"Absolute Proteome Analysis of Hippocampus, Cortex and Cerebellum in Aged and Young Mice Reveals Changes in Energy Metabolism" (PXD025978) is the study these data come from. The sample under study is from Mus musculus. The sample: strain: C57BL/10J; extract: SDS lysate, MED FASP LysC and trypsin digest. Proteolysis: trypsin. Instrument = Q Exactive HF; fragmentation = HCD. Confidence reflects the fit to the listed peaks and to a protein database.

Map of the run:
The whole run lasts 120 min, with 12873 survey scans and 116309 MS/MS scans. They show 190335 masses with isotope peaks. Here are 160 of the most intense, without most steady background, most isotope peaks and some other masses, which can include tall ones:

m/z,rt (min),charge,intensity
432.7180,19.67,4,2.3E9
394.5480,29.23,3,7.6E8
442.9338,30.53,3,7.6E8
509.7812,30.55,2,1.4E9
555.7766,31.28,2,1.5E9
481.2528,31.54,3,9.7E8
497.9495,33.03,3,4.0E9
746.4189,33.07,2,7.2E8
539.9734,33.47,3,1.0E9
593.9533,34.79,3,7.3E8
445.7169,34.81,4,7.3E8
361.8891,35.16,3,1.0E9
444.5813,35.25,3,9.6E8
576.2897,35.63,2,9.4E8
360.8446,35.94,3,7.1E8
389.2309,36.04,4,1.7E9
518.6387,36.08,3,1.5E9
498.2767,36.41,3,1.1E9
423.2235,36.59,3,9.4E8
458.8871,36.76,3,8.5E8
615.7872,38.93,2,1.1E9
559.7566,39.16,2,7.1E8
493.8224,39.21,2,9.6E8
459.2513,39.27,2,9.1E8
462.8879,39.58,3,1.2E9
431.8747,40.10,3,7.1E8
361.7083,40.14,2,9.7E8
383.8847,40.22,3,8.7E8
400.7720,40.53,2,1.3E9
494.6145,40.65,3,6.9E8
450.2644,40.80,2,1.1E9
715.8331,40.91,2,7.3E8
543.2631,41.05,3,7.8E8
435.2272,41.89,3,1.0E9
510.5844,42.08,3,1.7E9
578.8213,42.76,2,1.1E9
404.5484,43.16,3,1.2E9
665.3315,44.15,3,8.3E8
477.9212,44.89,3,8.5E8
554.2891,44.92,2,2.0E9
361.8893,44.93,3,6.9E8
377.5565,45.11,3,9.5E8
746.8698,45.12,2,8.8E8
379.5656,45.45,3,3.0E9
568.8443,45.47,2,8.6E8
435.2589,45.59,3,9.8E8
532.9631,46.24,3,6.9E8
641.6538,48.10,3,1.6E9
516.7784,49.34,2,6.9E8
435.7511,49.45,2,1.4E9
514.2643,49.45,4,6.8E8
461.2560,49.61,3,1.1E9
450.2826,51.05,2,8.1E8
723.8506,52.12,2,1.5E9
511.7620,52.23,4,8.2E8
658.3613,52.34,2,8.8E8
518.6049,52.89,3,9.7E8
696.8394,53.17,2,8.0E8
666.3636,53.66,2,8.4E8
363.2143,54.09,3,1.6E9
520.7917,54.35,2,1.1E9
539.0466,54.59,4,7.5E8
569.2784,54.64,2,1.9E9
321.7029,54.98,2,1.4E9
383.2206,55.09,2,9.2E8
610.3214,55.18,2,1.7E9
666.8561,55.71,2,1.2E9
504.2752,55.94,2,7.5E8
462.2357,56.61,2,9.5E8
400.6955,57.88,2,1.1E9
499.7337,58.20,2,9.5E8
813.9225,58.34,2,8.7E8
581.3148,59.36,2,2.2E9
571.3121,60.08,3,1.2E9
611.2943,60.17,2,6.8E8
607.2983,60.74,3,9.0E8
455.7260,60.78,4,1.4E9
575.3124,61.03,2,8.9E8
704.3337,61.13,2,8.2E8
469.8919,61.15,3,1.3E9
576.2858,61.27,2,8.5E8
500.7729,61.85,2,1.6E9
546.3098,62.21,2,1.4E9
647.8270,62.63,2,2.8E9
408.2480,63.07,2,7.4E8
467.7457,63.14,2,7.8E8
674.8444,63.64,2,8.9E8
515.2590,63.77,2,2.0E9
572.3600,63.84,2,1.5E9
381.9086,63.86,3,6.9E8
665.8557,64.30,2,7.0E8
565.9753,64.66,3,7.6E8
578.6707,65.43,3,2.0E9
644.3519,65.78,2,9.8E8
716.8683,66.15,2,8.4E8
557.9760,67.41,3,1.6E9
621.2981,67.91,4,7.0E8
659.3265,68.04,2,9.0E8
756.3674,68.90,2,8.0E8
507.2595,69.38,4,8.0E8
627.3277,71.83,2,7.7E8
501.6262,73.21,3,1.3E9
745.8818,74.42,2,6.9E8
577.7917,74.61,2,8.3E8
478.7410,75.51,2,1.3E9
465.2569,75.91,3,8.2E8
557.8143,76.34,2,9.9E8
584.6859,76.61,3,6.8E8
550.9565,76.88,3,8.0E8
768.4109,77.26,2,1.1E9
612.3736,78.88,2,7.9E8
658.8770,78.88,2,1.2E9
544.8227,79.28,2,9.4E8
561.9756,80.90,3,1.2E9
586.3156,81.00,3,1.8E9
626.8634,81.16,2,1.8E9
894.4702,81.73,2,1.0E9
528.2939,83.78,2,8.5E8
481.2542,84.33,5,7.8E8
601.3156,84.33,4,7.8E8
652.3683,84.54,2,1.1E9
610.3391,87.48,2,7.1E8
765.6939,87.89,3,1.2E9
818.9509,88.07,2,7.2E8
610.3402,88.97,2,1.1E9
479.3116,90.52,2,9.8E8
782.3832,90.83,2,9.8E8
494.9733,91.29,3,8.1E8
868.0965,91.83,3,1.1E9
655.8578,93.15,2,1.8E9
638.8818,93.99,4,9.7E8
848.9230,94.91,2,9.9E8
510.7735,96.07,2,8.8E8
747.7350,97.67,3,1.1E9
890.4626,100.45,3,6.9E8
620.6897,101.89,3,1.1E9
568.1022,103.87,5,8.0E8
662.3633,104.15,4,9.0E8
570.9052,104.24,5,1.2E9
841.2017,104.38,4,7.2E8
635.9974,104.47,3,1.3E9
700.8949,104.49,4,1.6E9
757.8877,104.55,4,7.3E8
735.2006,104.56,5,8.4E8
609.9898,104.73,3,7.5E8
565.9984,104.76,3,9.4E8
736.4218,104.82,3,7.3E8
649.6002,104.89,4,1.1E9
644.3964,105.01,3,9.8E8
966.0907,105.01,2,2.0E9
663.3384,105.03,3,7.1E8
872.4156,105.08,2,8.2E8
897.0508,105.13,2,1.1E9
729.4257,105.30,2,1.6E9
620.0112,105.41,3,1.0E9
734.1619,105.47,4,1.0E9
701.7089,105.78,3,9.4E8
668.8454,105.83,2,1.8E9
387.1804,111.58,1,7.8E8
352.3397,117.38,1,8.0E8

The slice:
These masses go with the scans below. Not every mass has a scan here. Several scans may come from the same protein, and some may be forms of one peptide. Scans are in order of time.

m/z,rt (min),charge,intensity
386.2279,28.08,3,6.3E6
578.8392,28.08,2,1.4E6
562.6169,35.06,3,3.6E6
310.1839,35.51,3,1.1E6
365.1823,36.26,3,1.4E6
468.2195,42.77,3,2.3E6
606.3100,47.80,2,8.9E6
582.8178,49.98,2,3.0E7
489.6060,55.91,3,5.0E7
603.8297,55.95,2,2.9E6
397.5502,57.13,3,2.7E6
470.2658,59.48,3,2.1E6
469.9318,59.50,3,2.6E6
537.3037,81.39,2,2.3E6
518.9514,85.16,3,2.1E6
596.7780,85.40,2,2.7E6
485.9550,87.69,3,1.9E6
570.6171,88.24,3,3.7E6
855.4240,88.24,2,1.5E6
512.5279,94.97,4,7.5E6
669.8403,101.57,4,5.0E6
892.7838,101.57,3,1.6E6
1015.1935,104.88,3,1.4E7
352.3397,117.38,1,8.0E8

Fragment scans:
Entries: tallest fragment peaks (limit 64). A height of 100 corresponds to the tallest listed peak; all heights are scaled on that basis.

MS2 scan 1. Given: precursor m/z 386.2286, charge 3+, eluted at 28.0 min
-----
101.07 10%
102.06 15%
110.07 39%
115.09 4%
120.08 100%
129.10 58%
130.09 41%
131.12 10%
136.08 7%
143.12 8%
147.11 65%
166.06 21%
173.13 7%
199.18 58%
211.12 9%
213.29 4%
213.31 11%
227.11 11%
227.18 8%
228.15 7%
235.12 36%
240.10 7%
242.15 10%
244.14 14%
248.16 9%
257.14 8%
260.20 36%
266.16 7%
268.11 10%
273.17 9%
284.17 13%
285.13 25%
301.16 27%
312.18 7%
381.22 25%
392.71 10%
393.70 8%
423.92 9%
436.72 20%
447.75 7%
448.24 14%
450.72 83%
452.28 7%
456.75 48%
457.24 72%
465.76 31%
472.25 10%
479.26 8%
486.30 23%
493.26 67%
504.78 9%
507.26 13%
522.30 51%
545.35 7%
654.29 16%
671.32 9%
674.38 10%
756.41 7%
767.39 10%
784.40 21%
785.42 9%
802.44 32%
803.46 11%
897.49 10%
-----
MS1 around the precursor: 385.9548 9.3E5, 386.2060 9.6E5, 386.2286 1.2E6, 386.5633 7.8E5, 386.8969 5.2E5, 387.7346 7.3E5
Matched peaks:
147.11	y1 +K
260.20	y2 +I
545.35	y4 +RE
674.38	y5 +E
802.44	y6 +Q
465.76	y7++ +Q
522.30	y8++ +L
227.18	b2 +LL
897.49	b7
129.10	y1-H2O
130.09	y1-NH3
785.42	y6-NH3
456.75	y7-H2O++
457.24	y7-NH3++
199.18	a2
101.07	Imm-Q
102.06	Imm-E
Proposed peptide: LLQQEREIK
ID confidence: 99%

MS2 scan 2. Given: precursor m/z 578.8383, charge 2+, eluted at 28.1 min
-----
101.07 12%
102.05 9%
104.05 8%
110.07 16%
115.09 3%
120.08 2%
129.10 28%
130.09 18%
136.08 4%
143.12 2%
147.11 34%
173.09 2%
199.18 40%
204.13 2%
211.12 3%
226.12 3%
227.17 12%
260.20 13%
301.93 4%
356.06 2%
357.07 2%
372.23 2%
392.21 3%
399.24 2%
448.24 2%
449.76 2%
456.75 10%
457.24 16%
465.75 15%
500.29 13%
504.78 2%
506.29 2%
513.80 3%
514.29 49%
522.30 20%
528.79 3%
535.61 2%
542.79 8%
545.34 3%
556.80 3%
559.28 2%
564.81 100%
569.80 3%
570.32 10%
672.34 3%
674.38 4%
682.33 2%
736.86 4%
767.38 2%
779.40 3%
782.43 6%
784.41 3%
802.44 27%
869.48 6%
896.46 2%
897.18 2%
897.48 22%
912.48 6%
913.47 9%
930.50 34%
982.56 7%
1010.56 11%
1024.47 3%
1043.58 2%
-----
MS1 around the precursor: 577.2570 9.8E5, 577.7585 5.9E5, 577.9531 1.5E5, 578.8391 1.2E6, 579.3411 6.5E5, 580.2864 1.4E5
Same neutral mass as scan 1, at another charge and at about the same time. Shared peaks include scan 1's b2, b7, y1, y2, y4, y6, y7++ and y8++.
Matched peaks:
147.11	y1 +K
260.20	y2 +I
545.34	y4 +RE
802.44	y6 +QE
930.50	y7 +Q
465.75	y7++
1043.58	y8 +L
522.30	y8++
227.17	b2 +LL
897.48	b7
1010.56	b8 +I
129.10	y1-H2O
130.09	y1-NH3
913.47	y7-NH3
456.75	y7-H2O++
457.24	y7-NH3++
199.18	a2
869.48	a7
399.24	int. REI
101.07	Imm-Q
102.05	Imm-E
Proposed peptide: LLQQEREIK
ID confidence: 99%

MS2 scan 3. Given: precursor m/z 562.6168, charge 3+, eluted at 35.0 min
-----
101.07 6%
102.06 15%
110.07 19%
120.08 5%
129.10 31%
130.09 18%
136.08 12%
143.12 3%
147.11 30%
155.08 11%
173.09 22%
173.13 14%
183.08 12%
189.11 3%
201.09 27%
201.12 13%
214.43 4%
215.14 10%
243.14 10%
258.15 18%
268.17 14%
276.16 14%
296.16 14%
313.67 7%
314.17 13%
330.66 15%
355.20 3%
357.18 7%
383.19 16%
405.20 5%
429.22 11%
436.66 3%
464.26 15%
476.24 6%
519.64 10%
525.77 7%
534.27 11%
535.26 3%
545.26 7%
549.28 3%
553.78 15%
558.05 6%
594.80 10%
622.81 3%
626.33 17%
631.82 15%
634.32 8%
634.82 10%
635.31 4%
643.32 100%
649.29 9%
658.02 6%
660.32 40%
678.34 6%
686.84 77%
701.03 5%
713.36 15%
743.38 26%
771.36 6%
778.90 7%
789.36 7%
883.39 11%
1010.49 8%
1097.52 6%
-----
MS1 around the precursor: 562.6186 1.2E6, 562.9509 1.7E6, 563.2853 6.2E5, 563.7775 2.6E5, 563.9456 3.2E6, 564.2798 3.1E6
Matched peaks:
147.11	y1 +K
276.16	y2 +E
405.20	y3 +E
476.24	y4 +A
660.32	y6 +PS
330.66	y6++
789.36	y7 +E
594.80	y11++
643.32	y12++ +P
686.84	y13++ +S
743.38	y14++ +I
778.90	y15++ +A
201.09	b2 +EA
314.17	b3 +I
129.10	y1-H2O
130.09	y1-NH3
258.15	y2-H2O
545.26	y5-H2O
634.32	y12-H2O++
183.08	b2-H2O
296.16	b3-H2O
383.19	b4-H2O
553.78	b11-NH3++
102.06	a1
173.09	a2
155.08	int. PG
173.13	int. IS-CO
201.12	int. IS
355.20	int. ISPG
626.33	int. PGRSVE
634.82	y12-H2O++ M+1
Proposed peptide: EAISPGRSVEPSAEEK
ID confidence: 99%

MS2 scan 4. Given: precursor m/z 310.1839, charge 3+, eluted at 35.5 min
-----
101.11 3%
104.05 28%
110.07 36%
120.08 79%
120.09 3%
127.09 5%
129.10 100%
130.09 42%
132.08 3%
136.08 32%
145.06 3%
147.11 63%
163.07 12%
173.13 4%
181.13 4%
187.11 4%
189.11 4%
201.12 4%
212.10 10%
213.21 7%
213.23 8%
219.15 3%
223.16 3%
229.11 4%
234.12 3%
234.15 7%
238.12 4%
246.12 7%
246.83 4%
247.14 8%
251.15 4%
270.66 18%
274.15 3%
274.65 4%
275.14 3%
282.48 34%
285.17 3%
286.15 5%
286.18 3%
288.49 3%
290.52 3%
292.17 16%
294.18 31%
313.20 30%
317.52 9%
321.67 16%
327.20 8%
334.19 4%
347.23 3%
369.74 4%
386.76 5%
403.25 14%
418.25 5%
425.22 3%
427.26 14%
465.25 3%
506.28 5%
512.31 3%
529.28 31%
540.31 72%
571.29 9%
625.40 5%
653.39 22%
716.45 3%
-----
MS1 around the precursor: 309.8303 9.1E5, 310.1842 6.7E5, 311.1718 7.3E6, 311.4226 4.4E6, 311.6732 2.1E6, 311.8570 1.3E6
Matched peaks:
147.11	y1 +K
294.18	y2 +F
292.17	b2 +KY
212.10	b3++ +M
129.10	y1-H2O
130.09	y1-NH3
274.15	b2-H2O
275.14	b2-NH3
101.11	a1
104.05	Imm-M
120.08	Imm-F
136.08	Imm-Y
Proposed peptide: KYMLVFK
ID confidence: 30%

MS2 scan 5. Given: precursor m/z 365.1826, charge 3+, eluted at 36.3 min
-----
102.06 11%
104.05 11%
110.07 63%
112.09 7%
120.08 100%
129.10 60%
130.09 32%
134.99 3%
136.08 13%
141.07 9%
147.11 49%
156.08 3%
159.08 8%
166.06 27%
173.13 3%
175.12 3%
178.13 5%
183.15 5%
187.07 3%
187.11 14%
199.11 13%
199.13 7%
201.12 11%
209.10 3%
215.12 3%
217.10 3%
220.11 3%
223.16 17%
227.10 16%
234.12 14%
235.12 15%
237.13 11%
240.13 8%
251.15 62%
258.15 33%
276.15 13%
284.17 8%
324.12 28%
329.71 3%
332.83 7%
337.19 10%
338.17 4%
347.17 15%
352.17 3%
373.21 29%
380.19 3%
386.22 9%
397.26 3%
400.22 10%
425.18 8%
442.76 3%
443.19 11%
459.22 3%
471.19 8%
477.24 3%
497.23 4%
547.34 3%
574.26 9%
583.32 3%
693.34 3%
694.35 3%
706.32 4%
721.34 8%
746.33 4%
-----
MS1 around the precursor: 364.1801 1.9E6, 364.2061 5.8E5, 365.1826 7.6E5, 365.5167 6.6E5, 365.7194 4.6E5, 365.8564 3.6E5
Matched peaks:
147.11	y1 +K
276.15	y2 +E
373.21	y3 +P
187.11	y3++
746.33	y6 +ED(-h2o)F
251.15	b2 +LH
477.24	b4 +PE
574.26	b5 +D(-h2o)
721.34	b6 +F
129.10	y1-H2O
130.09	y1-NH3
258.15	y2-H2O
352.17	b6-H2O++
223.16	a2
693.34	a6
199.11	int. PE-CO
227.10	int. PE
235.12	int. HP
324.12	int. PED(-h2o)
471.19	int. PED(-h2o)F
102.06	Imm-E
110.07	Imm-H
120.08	Imm-F
Proposed peptide: LHPED(-h2o)FPEK
ID confidence: 85%
Runners-up: LHPE(-h2o)DFPEK (5%)
The doubt is over which residue is modified.

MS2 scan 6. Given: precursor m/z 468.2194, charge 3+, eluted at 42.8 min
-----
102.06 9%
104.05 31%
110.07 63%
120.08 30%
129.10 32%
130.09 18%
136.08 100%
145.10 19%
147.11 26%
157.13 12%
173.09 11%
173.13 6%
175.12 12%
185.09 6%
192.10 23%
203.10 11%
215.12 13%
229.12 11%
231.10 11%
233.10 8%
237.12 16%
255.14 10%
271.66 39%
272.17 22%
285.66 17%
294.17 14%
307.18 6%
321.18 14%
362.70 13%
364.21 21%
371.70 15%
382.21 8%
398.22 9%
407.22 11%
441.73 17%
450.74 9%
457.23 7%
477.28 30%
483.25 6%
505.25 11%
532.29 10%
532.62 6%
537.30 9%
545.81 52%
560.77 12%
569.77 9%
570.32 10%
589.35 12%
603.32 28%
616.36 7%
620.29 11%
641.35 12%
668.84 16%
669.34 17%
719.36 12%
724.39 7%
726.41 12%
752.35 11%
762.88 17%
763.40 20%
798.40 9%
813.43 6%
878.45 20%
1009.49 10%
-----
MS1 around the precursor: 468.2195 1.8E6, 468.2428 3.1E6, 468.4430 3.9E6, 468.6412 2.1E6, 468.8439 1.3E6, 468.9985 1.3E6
Matched peaks:
147.11	y1 +K
382.21	y7++
878.45	y8 +D
1009.49	y9 +M
505.25	y9++
569.77	y10++ +E
620.29	y11++ +T
129.10	y1-H2O
130.09	y1-NH3
560.77	y10-H2O++
237.12	a2
102.06	Imm-E
104.05	Imm-M
120.08	Imm-F
136.08	Imm-Y
Proposed peptide: YTEMDFARAGNK
ID confidence: 99%

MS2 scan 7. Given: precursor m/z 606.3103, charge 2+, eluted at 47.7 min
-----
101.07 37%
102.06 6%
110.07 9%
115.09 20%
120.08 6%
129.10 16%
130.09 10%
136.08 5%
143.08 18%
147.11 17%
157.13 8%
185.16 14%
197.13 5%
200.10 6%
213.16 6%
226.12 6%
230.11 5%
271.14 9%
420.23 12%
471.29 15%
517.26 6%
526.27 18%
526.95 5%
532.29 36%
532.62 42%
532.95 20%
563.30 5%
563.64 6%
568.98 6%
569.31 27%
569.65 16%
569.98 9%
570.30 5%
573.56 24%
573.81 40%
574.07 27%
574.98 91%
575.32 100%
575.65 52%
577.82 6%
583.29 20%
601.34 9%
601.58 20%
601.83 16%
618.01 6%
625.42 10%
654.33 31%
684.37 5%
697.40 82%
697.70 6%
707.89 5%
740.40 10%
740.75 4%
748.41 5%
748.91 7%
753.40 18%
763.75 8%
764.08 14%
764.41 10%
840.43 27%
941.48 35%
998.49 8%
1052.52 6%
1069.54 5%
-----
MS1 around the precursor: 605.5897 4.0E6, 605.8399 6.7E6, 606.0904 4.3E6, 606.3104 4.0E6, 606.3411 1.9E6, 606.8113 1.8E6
Matched peaks:
147.11	y1 +K
420.23	y4 +GCI
583.29	y5 +Y
654.33	y6 +A
753.40	y7 +V
840.43	y8 +S
941.48	y9 +T
1069.54	y10 +Q
143.08	b2 +AA
271.14	b3 +Q
129.10	y1-H2O
130.09	y1-NH3
526.27	y10-H2O++
115.09	a2
101.07	Imm-Q
136.08	Imm-Y
Proposed peptide: AAQTSVAYGCIK
ID confidence: 99%

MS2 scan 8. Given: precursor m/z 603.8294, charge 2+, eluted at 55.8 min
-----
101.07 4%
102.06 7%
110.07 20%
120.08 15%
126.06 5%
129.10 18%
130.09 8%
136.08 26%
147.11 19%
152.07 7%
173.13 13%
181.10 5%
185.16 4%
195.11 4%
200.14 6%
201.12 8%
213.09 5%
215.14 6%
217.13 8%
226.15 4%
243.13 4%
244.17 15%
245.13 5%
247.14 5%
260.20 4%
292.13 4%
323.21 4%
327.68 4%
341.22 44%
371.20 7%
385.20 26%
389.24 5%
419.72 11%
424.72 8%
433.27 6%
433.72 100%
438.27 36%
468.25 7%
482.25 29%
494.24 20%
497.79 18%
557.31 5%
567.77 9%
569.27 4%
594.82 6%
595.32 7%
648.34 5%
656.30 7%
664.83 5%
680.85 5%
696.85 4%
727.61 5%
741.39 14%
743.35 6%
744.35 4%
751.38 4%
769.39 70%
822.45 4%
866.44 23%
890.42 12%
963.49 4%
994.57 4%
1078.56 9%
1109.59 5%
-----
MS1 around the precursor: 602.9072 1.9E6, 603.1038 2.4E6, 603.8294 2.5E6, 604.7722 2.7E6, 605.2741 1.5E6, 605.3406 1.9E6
Matched peaks:
147.11	y1 +K
244.17	y2 +P
341.22	y3 +P
438.27	y4 +P
433.27	y8++
994.57	y9 +E
497.79	y9++
1109.59	y10 +D
213.09	b2 +PD
569.27	b5 +EAR
656.30	b6 +S
769.39	b7 +L
385.20	b7++
866.44	b8 +P
433.72	b8++
963.49	b9 +P
482.25	b9++
129.10	y1-H2O
130.09	y1-NH3
226.15	y2-H2O
323.21	y3-H2O
751.38	b7-H2O
424.72	b8-H2O++
741.39	a7
594.82	prec-H2O++
595.32	prec-NH3++
173.13	int. SL-CO
195.11	int. PP
201.12	int. SL
102.06	Imm-E
Proposed peptide: PDEARSLPPPK
ID confidence: 99%

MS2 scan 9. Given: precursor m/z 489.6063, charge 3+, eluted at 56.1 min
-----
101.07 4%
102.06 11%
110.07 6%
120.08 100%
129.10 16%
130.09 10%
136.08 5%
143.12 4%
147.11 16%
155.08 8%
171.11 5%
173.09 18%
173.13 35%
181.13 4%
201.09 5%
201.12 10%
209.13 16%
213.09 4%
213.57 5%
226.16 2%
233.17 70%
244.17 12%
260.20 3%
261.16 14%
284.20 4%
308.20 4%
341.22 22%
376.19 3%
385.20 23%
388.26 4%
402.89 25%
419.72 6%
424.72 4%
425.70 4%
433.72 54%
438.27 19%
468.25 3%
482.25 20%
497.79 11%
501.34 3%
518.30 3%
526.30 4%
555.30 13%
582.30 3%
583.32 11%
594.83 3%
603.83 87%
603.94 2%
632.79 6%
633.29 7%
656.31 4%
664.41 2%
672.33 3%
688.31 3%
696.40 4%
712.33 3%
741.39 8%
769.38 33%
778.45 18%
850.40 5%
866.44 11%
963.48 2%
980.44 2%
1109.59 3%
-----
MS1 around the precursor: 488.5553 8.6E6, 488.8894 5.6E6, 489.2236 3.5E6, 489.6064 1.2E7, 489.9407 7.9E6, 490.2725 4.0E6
Compared with scan 8, the neutral mass is about 260.15 Da heavier. Shared peaks include that scan's y1, y2, y3, y4, y9++ and y10.
Matched peaks:
147.11	y1 +K
244.17	y2 +P
341.22	y3 +P
171.11	y3++
438.27	y4 +P
497.79	y9++
1109.59	y10 +D
555.30	y10++
603.83	y11++ +P
402.89	y11+++
261.16	b2 +FL
129.10	y1-H2O
130.09	y1-NH3
226.16	y2-H2O
594.83	y11-H2O++
233.17	a2
173.09	int. EA-CO
201.09	int. EA
213.09	int. PD
308.20	int. LPP
102.06	Imm-E
120.08	Imm-F
Proposed peptide: FLPDEARSLPPPK
ID confidence: 99%
Further peaks fit a co-eluting peptide: TVNYIQLK, 2+, precursor 489.79. Ions: b2 201.12, y2 260.20, y3 388.26, y4 501.34, y5 664.41, y6 778.45

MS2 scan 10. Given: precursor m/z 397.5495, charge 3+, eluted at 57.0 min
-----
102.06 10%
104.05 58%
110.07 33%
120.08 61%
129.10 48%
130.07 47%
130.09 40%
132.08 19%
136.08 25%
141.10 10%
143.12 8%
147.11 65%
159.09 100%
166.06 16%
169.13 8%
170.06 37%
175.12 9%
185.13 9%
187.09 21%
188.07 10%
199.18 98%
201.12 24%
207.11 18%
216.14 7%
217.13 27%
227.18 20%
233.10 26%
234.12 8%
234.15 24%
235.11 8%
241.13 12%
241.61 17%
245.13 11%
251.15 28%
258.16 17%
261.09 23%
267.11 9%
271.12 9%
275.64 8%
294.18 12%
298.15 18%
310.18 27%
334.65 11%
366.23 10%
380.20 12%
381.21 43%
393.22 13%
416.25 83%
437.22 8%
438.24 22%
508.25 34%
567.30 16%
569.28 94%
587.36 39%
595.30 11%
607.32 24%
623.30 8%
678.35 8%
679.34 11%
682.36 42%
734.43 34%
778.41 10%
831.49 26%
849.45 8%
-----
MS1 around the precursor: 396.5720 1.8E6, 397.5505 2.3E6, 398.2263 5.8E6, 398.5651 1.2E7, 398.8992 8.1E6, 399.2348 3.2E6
Matched peaks:
147.11	y1 +K
587.36	y5
294.18	y5++
734.43	y6 +F
831.49	y7 +P
416.25	y7++
261.09	b2 +ME
129.10	y1-H2O
130.09	y1-NH3
233.10	a2
102.06	Imm-E
104.05	Imm-M
120.08	Imm-F
Proposed peptide: MEVPFAVRNK
ID confidence: 99%

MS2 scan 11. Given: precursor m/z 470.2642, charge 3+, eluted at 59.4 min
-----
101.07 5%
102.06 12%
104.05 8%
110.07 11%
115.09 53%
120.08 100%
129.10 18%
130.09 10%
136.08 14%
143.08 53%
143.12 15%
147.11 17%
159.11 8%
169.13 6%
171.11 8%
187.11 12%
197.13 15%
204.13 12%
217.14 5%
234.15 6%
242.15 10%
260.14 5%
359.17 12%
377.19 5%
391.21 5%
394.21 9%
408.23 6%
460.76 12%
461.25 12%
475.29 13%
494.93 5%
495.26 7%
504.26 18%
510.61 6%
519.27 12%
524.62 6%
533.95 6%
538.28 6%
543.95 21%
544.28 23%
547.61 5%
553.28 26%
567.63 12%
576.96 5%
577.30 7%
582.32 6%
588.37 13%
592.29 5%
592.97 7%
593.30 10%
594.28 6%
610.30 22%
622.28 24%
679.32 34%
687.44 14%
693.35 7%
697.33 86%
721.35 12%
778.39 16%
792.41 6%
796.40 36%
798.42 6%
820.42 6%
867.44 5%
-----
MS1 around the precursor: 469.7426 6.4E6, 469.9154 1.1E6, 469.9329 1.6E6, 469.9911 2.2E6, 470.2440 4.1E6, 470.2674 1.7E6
Matched peaks:
147.11	y1 +K
234.15	y2 +S
475.29	y4 +LQ
588.37	y5 +L
687.44	y6 +V
391.21	b3 +RAY
519.27	b4 +Q
260.14	b4++
622.28	b5 +C
721.35	b6 +V
820.42	b7 +V
129.10	y1-H2O
130.09	y1-NH3
582.32	y10-NH3++
594.28	a5
693.35	a6
101.07	Imm-Q
136.08	Imm-Y
Proposed peptide: RAYQCVVLLQSK at M+1
ID confidence: 99%

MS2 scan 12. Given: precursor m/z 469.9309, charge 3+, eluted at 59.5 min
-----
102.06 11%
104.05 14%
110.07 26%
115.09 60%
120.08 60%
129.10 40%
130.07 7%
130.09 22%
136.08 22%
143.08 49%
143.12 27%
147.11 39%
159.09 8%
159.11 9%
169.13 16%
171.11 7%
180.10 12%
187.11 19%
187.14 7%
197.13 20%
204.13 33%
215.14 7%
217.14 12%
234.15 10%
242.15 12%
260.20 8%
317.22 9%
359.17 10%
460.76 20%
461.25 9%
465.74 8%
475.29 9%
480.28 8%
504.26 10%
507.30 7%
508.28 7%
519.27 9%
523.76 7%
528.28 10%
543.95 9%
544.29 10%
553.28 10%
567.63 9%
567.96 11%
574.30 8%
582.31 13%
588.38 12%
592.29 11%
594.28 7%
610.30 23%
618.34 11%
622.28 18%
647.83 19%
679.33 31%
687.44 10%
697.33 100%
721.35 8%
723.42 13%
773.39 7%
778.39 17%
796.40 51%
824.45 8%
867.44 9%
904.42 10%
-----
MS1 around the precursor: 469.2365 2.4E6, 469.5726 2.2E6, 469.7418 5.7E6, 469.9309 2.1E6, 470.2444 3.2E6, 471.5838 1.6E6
Matched peaks:
147.11	y1 +K
234.15	y2 +S
475.29	y4 +LQ
588.38	y5 +L
687.44	y6 +V
519.27	b4
622.28	b5 +C
721.35	b6 +V
129.10	y1-H2O
130.09	y1-NH3
582.31	y10-NH3++
594.28	a5
136.08	Imm-Y
Proposed peptide: RAYQCVVLLQSK
ID confidence: 99%

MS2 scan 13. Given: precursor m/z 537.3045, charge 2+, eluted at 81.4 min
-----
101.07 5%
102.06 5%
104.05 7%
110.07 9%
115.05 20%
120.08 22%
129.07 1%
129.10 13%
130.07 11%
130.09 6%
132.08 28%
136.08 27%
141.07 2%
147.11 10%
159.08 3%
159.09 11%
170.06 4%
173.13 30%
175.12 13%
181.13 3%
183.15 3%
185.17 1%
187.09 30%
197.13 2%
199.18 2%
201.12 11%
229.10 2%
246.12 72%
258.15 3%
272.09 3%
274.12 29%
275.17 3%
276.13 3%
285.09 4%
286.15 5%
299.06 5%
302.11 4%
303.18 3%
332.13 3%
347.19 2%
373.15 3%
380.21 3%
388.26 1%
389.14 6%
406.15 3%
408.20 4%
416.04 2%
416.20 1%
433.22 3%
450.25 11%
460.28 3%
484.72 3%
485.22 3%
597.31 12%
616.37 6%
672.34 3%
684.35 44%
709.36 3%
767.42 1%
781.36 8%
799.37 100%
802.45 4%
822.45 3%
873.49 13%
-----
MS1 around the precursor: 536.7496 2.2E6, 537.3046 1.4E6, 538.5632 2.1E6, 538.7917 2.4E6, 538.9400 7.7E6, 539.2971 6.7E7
Matched peaks:
147.11	y1 +K
275.17	y2 +Q
388.26	y3 +L
616.37	y5 +DL
802.45	y6 +W
873.49	y7 +A
201.12	b2 +TV
129.10	y1-H2O
130.09	y1-NH3
258.15	y2-NH3
173.13	a2
101.07	Imm-Q
159.09	Imm-W
Proposed peptide: TVAWDLLQK
ID confidence: 90%

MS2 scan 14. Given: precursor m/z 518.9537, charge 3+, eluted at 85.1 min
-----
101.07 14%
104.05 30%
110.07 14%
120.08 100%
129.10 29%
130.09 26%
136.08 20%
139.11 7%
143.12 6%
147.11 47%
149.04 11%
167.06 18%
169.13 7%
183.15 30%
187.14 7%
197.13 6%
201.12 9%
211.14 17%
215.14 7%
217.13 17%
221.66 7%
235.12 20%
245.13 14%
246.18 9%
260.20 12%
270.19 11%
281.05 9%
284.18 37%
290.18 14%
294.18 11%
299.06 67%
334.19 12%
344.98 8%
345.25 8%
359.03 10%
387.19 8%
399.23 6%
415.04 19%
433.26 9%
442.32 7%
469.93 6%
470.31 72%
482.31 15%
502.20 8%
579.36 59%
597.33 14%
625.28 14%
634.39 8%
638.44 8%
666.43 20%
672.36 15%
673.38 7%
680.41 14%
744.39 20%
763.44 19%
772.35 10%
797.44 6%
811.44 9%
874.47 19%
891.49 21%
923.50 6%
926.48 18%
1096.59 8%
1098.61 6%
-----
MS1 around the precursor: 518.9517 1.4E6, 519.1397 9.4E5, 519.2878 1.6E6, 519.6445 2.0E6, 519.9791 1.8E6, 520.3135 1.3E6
Matched peaks:
147.11	y1 +K
246.18	y2 +V
345.25	y3 +V
482.31	y4 +H
579.36	y5 +P
290.18	y5++
680.41	y6 +T
811.44	y7 +M
926.48	y8 +D
1096.59	y10 +GL
469.93	y13+++ +PLT
245.13	b2 +FP
744.39	b7
129.10	y1-H2O
130.09	y1-NH3
217.13	a2
334.19	int. PHV
387.19	int. TGLD
433.26	int. PHVV
597.33	int. PLTGLD
104.05	Imm-M
110.07	Imm-H
120.08	Imm-F
Proposed peptide: FPLTGLDMTPHVVK
ID confidence: 90%

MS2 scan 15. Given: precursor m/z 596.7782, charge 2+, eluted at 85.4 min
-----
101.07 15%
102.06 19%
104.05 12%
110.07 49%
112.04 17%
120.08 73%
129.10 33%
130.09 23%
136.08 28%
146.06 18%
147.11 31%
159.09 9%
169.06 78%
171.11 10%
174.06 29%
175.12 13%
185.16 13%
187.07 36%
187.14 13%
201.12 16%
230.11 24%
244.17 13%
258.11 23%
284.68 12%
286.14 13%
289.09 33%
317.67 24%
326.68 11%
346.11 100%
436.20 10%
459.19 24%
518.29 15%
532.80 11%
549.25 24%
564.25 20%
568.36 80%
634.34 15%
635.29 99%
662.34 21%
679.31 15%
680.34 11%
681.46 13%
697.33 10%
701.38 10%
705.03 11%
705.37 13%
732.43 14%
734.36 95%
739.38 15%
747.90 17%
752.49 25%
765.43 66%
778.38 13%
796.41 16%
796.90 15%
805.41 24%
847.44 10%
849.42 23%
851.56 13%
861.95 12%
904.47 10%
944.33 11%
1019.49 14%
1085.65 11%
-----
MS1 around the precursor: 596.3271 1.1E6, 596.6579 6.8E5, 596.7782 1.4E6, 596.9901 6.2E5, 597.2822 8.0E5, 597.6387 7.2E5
Matched peaks:
175.12	y1 +R
436.20	y4 +CSA
564.25	y5 +Q
635.29	y6 +A
734.36	y7 +V
847.44	y8 +L
904.47	y9 +G
1019.49	y10 +D
174.06	b1 +(ac)-M
289.09	b2 +D
346.11	b3 +G
459.19	b4 +L
146.06	a1
286.14	int. DGL
101.07	Imm-Q
104.05	Imm-M
Proposed peptide: (ac)-MDGLVAQCSAR
ID confidence: 99%

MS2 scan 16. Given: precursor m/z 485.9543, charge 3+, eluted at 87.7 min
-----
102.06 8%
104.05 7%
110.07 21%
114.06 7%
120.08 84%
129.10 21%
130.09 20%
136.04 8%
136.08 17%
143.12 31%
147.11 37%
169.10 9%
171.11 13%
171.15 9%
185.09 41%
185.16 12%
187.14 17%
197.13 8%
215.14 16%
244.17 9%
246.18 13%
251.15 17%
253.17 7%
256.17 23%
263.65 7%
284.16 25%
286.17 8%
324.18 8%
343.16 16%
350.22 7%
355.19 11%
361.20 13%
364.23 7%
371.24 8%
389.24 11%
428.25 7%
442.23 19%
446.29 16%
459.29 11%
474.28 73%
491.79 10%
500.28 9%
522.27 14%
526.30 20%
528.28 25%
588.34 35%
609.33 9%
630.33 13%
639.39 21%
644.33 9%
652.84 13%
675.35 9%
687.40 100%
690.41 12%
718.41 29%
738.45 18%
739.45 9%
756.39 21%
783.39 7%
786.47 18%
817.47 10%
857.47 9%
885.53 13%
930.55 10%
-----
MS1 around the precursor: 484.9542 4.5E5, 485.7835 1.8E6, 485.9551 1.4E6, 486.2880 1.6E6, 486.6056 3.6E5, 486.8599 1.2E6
Matched peaks:
147.11	y1 +K
389.24	y3 +LE
526.30	y4 +H
263.65	y4++
639.39	y5 +L
738.45	y6 +V
885.53	y7 +F
491.79	y8++ +P
361.20	b3 +RFG
474.28	b4 +L
286.17	b5++ +P
718.41	b6 +F
817.47	b7 +V
930.55	b8 +L
129.10	y1-H2O
130.09	y1-NH3
446.29	a4
690.41	a6
350.22	int. VLH
364.23	int. LHL
102.06	Imm-E
110.07	Imm-H
120.08	Imm-F
Proposed peptide: RFGLPFVLHLEK
ID confidence: 99%

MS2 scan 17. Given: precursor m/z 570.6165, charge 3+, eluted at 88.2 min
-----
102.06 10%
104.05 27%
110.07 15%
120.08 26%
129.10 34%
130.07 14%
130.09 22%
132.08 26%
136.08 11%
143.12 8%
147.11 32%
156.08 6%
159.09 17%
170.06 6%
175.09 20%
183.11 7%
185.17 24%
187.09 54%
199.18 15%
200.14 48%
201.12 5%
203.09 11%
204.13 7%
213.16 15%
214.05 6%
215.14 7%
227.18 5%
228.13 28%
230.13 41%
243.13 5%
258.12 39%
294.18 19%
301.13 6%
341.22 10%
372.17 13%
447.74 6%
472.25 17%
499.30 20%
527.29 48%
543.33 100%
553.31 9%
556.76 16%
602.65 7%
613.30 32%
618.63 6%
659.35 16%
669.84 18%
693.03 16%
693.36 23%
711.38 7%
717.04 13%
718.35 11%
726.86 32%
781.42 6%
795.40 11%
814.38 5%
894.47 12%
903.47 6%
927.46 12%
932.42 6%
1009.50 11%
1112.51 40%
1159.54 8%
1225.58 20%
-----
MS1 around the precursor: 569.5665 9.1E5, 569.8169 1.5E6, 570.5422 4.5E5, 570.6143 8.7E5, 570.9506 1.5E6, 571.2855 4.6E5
Matched peaks:
147.11	y1 +K
294.18	y2 +F
795.40	y6
894.47	y7 +V
447.74	y7++
1009.50	y8 +D
1112.51	y9 +C
556.76	y9++
1225.58	y10 +I
613.30	y10++
669.84	y11++ +L
726.86	y12++ +N
258.12	b2 +AW
372.17	b3 +N
129.10	y1-H2O
130.09	y1-NH3
718.35	y12-NH3++
230.13	a2
341.22	int. NLI
472.25	int. VSRE
527.29	int. WNLI
102.06	Imm-E
120.08	Imm-F
159.09	Imm-W
Proposed peptide: AWNLICDVSREEFK
ID confidence: 99%

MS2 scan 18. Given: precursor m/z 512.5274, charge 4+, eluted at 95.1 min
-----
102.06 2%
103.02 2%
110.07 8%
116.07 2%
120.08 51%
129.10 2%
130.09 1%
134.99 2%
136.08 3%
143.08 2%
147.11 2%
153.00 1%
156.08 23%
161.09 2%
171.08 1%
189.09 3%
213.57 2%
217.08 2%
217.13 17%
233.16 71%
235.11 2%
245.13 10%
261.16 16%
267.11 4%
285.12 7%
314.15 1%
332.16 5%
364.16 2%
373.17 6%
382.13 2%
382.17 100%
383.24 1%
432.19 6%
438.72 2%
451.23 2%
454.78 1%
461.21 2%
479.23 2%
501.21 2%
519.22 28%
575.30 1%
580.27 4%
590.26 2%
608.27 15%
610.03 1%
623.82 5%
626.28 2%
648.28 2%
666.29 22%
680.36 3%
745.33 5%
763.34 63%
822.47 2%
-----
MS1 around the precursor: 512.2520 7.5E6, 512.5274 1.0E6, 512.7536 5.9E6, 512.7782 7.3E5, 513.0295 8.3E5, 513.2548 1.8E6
Matched peaks:
147.11	y1 +K
575.30	y5
623.82	b11++
680.36	b12++ +L
129.10	y1-H2O
130.09	y1-NH3
102.06	Imm-E
Proposed peptide: TRSGETVRLMDLLEEGLK
ID confidence: 60%

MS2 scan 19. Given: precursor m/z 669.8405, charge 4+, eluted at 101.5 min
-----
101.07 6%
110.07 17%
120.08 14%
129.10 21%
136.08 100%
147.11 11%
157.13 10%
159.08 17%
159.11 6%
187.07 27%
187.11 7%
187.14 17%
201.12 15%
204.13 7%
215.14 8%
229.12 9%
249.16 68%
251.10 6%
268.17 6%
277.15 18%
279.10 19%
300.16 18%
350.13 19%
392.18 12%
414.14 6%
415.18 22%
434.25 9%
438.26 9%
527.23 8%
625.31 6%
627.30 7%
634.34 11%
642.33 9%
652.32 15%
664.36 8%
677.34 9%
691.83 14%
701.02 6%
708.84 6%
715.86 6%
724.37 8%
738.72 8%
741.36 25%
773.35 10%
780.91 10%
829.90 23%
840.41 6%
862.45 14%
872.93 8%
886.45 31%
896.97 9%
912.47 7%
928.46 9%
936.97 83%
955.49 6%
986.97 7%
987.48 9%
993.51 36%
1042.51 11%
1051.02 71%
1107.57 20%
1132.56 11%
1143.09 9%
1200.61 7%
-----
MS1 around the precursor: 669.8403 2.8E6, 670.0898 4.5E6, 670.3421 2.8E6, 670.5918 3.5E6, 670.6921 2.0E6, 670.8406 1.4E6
Matched peaks:
147.11	y1 +K
434.25	y3 +RM
677.34	y5 +QD
840.41	y6 +Y
987.48	y7 +F
708.84	y11++
773.35	y12++ +E
829.90	y13++ +I
886.45	y14++ +L
936.97	y15++ +T
993.51	y16++ +I
1051.02	y17++ +D
701.02	y17+++
1107.57	y18++ +L
738.72	y18+++
1143.09	y19++ +A
1200.61	y20++ +D
277.15	b2 +IY
392.18	b3 +D
129.10	y1-H2O
928.46	y15-NH3++
1042.51	y17-NH3++
249.16	a2
159.08	int. DA-CO
187.07	int. DA
187.14	int. IT-CO
201.12	int. LD-CO
215.14	int. IT
229.12	int. LD
251.10	int. YD-CO
279.10	int. YD
300.16	int. DAL
350.13	int. YDA
415.18	int. DALD
101.07	Imm-Q
120.08	Imm-F
136.08	Imm-Y
Proposed peptide: IYDALDITLIERGESFYQDRMK
ID confidence: 99%

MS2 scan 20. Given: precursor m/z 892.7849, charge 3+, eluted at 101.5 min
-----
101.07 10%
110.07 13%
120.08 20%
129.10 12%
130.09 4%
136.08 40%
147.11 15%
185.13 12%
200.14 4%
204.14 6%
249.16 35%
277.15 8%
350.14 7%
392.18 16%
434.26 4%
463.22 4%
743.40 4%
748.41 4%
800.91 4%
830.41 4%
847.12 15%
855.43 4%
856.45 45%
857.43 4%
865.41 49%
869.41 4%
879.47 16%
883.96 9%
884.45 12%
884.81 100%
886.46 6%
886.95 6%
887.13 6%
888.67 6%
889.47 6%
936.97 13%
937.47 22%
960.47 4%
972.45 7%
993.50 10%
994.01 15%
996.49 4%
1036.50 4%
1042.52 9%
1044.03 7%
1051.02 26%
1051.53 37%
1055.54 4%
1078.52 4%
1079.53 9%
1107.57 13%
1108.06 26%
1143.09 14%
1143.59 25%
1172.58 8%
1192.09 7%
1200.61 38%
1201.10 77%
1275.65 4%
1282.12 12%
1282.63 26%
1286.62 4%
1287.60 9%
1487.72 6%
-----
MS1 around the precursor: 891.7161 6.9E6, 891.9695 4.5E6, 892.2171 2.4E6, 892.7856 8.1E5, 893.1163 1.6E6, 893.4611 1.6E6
Same neutral mass as scan 19, in a different charge state and at about the same time. Shared peaks include that scan's y3, y14++, y15++, y16++, y17++, y18++, y19++ and y20++.
Matched peaks:
147.11	y1 +K
434.26	y3 +RM
886.46	y14++
936.97	y15++ +T
993.50	y16++ +I
1051.02	y17++ +D
1107.57	y18++ +L
1143.09	y19++ +A
1200.61	y20++ +D
1282.12	y21++ +Y
277.15	b2 +IY
392.18	b3 +D
463.22	b4 +A
129.10	y1-H2O
130.09	y1-NH3
1042.52	y17-NH3++
1192.09	y20-NH3++
1055.54	b18-H2O++
249.16	a2
350.14	int. YDA
101.07	Imm-Q
120.08	Imm-F
136.08	Imm-Y
994.01	y16++ M+1
1051.53	y17++ M+1
1143.59	y19++ M+1
1201.10	y20++ M+1
1282.63	y21++ M+1
Proposed peptide: IYDALDITLIERGESFYQDRMK
ID confidence: 90%

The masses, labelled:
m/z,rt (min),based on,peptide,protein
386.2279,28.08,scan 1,LLQQEREIK,Rars1
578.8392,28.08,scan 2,LLQQEREIK,Rars1
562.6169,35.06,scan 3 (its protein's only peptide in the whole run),EAISPGRSVEPSAEEK,Nhsl2 (rests on one peptide)
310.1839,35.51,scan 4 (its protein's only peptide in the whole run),KYMLVFK (only a guess),"Ext1, if the peptide is right (rests on one peptide)"
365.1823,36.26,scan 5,LHPED(-h2o)FPEK (site uncertain),Ndufc2
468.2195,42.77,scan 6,YTEMDFARAGNK,Mrto4
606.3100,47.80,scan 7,AAQTSVAYGCIK,Rars1
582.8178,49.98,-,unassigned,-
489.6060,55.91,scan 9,FLPDEARSLPPPK,Ndufc2
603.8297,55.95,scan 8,PDEARSLPPPK,Ndufc2
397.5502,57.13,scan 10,MEVPFAVRNK,Serpine2
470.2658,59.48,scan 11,RAYQCVVLLQSK at M+1,Rars1
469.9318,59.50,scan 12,RAYQCVVLLQSK,Rars1
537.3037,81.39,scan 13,TVAWDLLQK,Usp31
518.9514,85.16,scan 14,FPLTGLDMTPHVVK,Usp31
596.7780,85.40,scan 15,(ac)-MDGLVAQCSAR,Rars1
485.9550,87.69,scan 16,RFGLPFVLHLEK,Usp31
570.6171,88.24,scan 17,AWNLICDVSREEFK,Rars1
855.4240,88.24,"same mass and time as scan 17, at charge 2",AWNLICDVSREEFK,Rars1
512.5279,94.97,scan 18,TRSGETVRLMDLLEEGLK (uncertain),"Rars1, if the peptide is right"
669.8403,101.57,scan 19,IYDALDITLIERGESFYQDRMK,Rars1
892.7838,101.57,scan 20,IYDALDITLIERGESFYQDRMK,Rars1
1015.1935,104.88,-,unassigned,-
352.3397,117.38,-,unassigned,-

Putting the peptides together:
- Scans 1, 2, 7, 11, 12, 15, 17, 19 and 20: 6 peptides of Arginine--tRNA ligase, cytoplasmic (Rars1, Q9D0I9). These scans cover residues 1-20, 289-300, 307-320, 322-343 and 493-504 of its 660 residues. Scan 18 may belong here too.
- Scans 5, 8 and 9: 3 peptides of NADH dehydrogenase [ubiquinone] 1 subunit C2 (Ndufc2, Q9CQ54). These scans cover residues 13-25 and 96-104 of its 120 residues.
- Scans 13, 14 and 16: 3 peptides of ubiquitinyl hydrolase 1 (Usp31, E9Q6Y8). These scans cover residues 465-485 and 657-670 of its 1344 residues.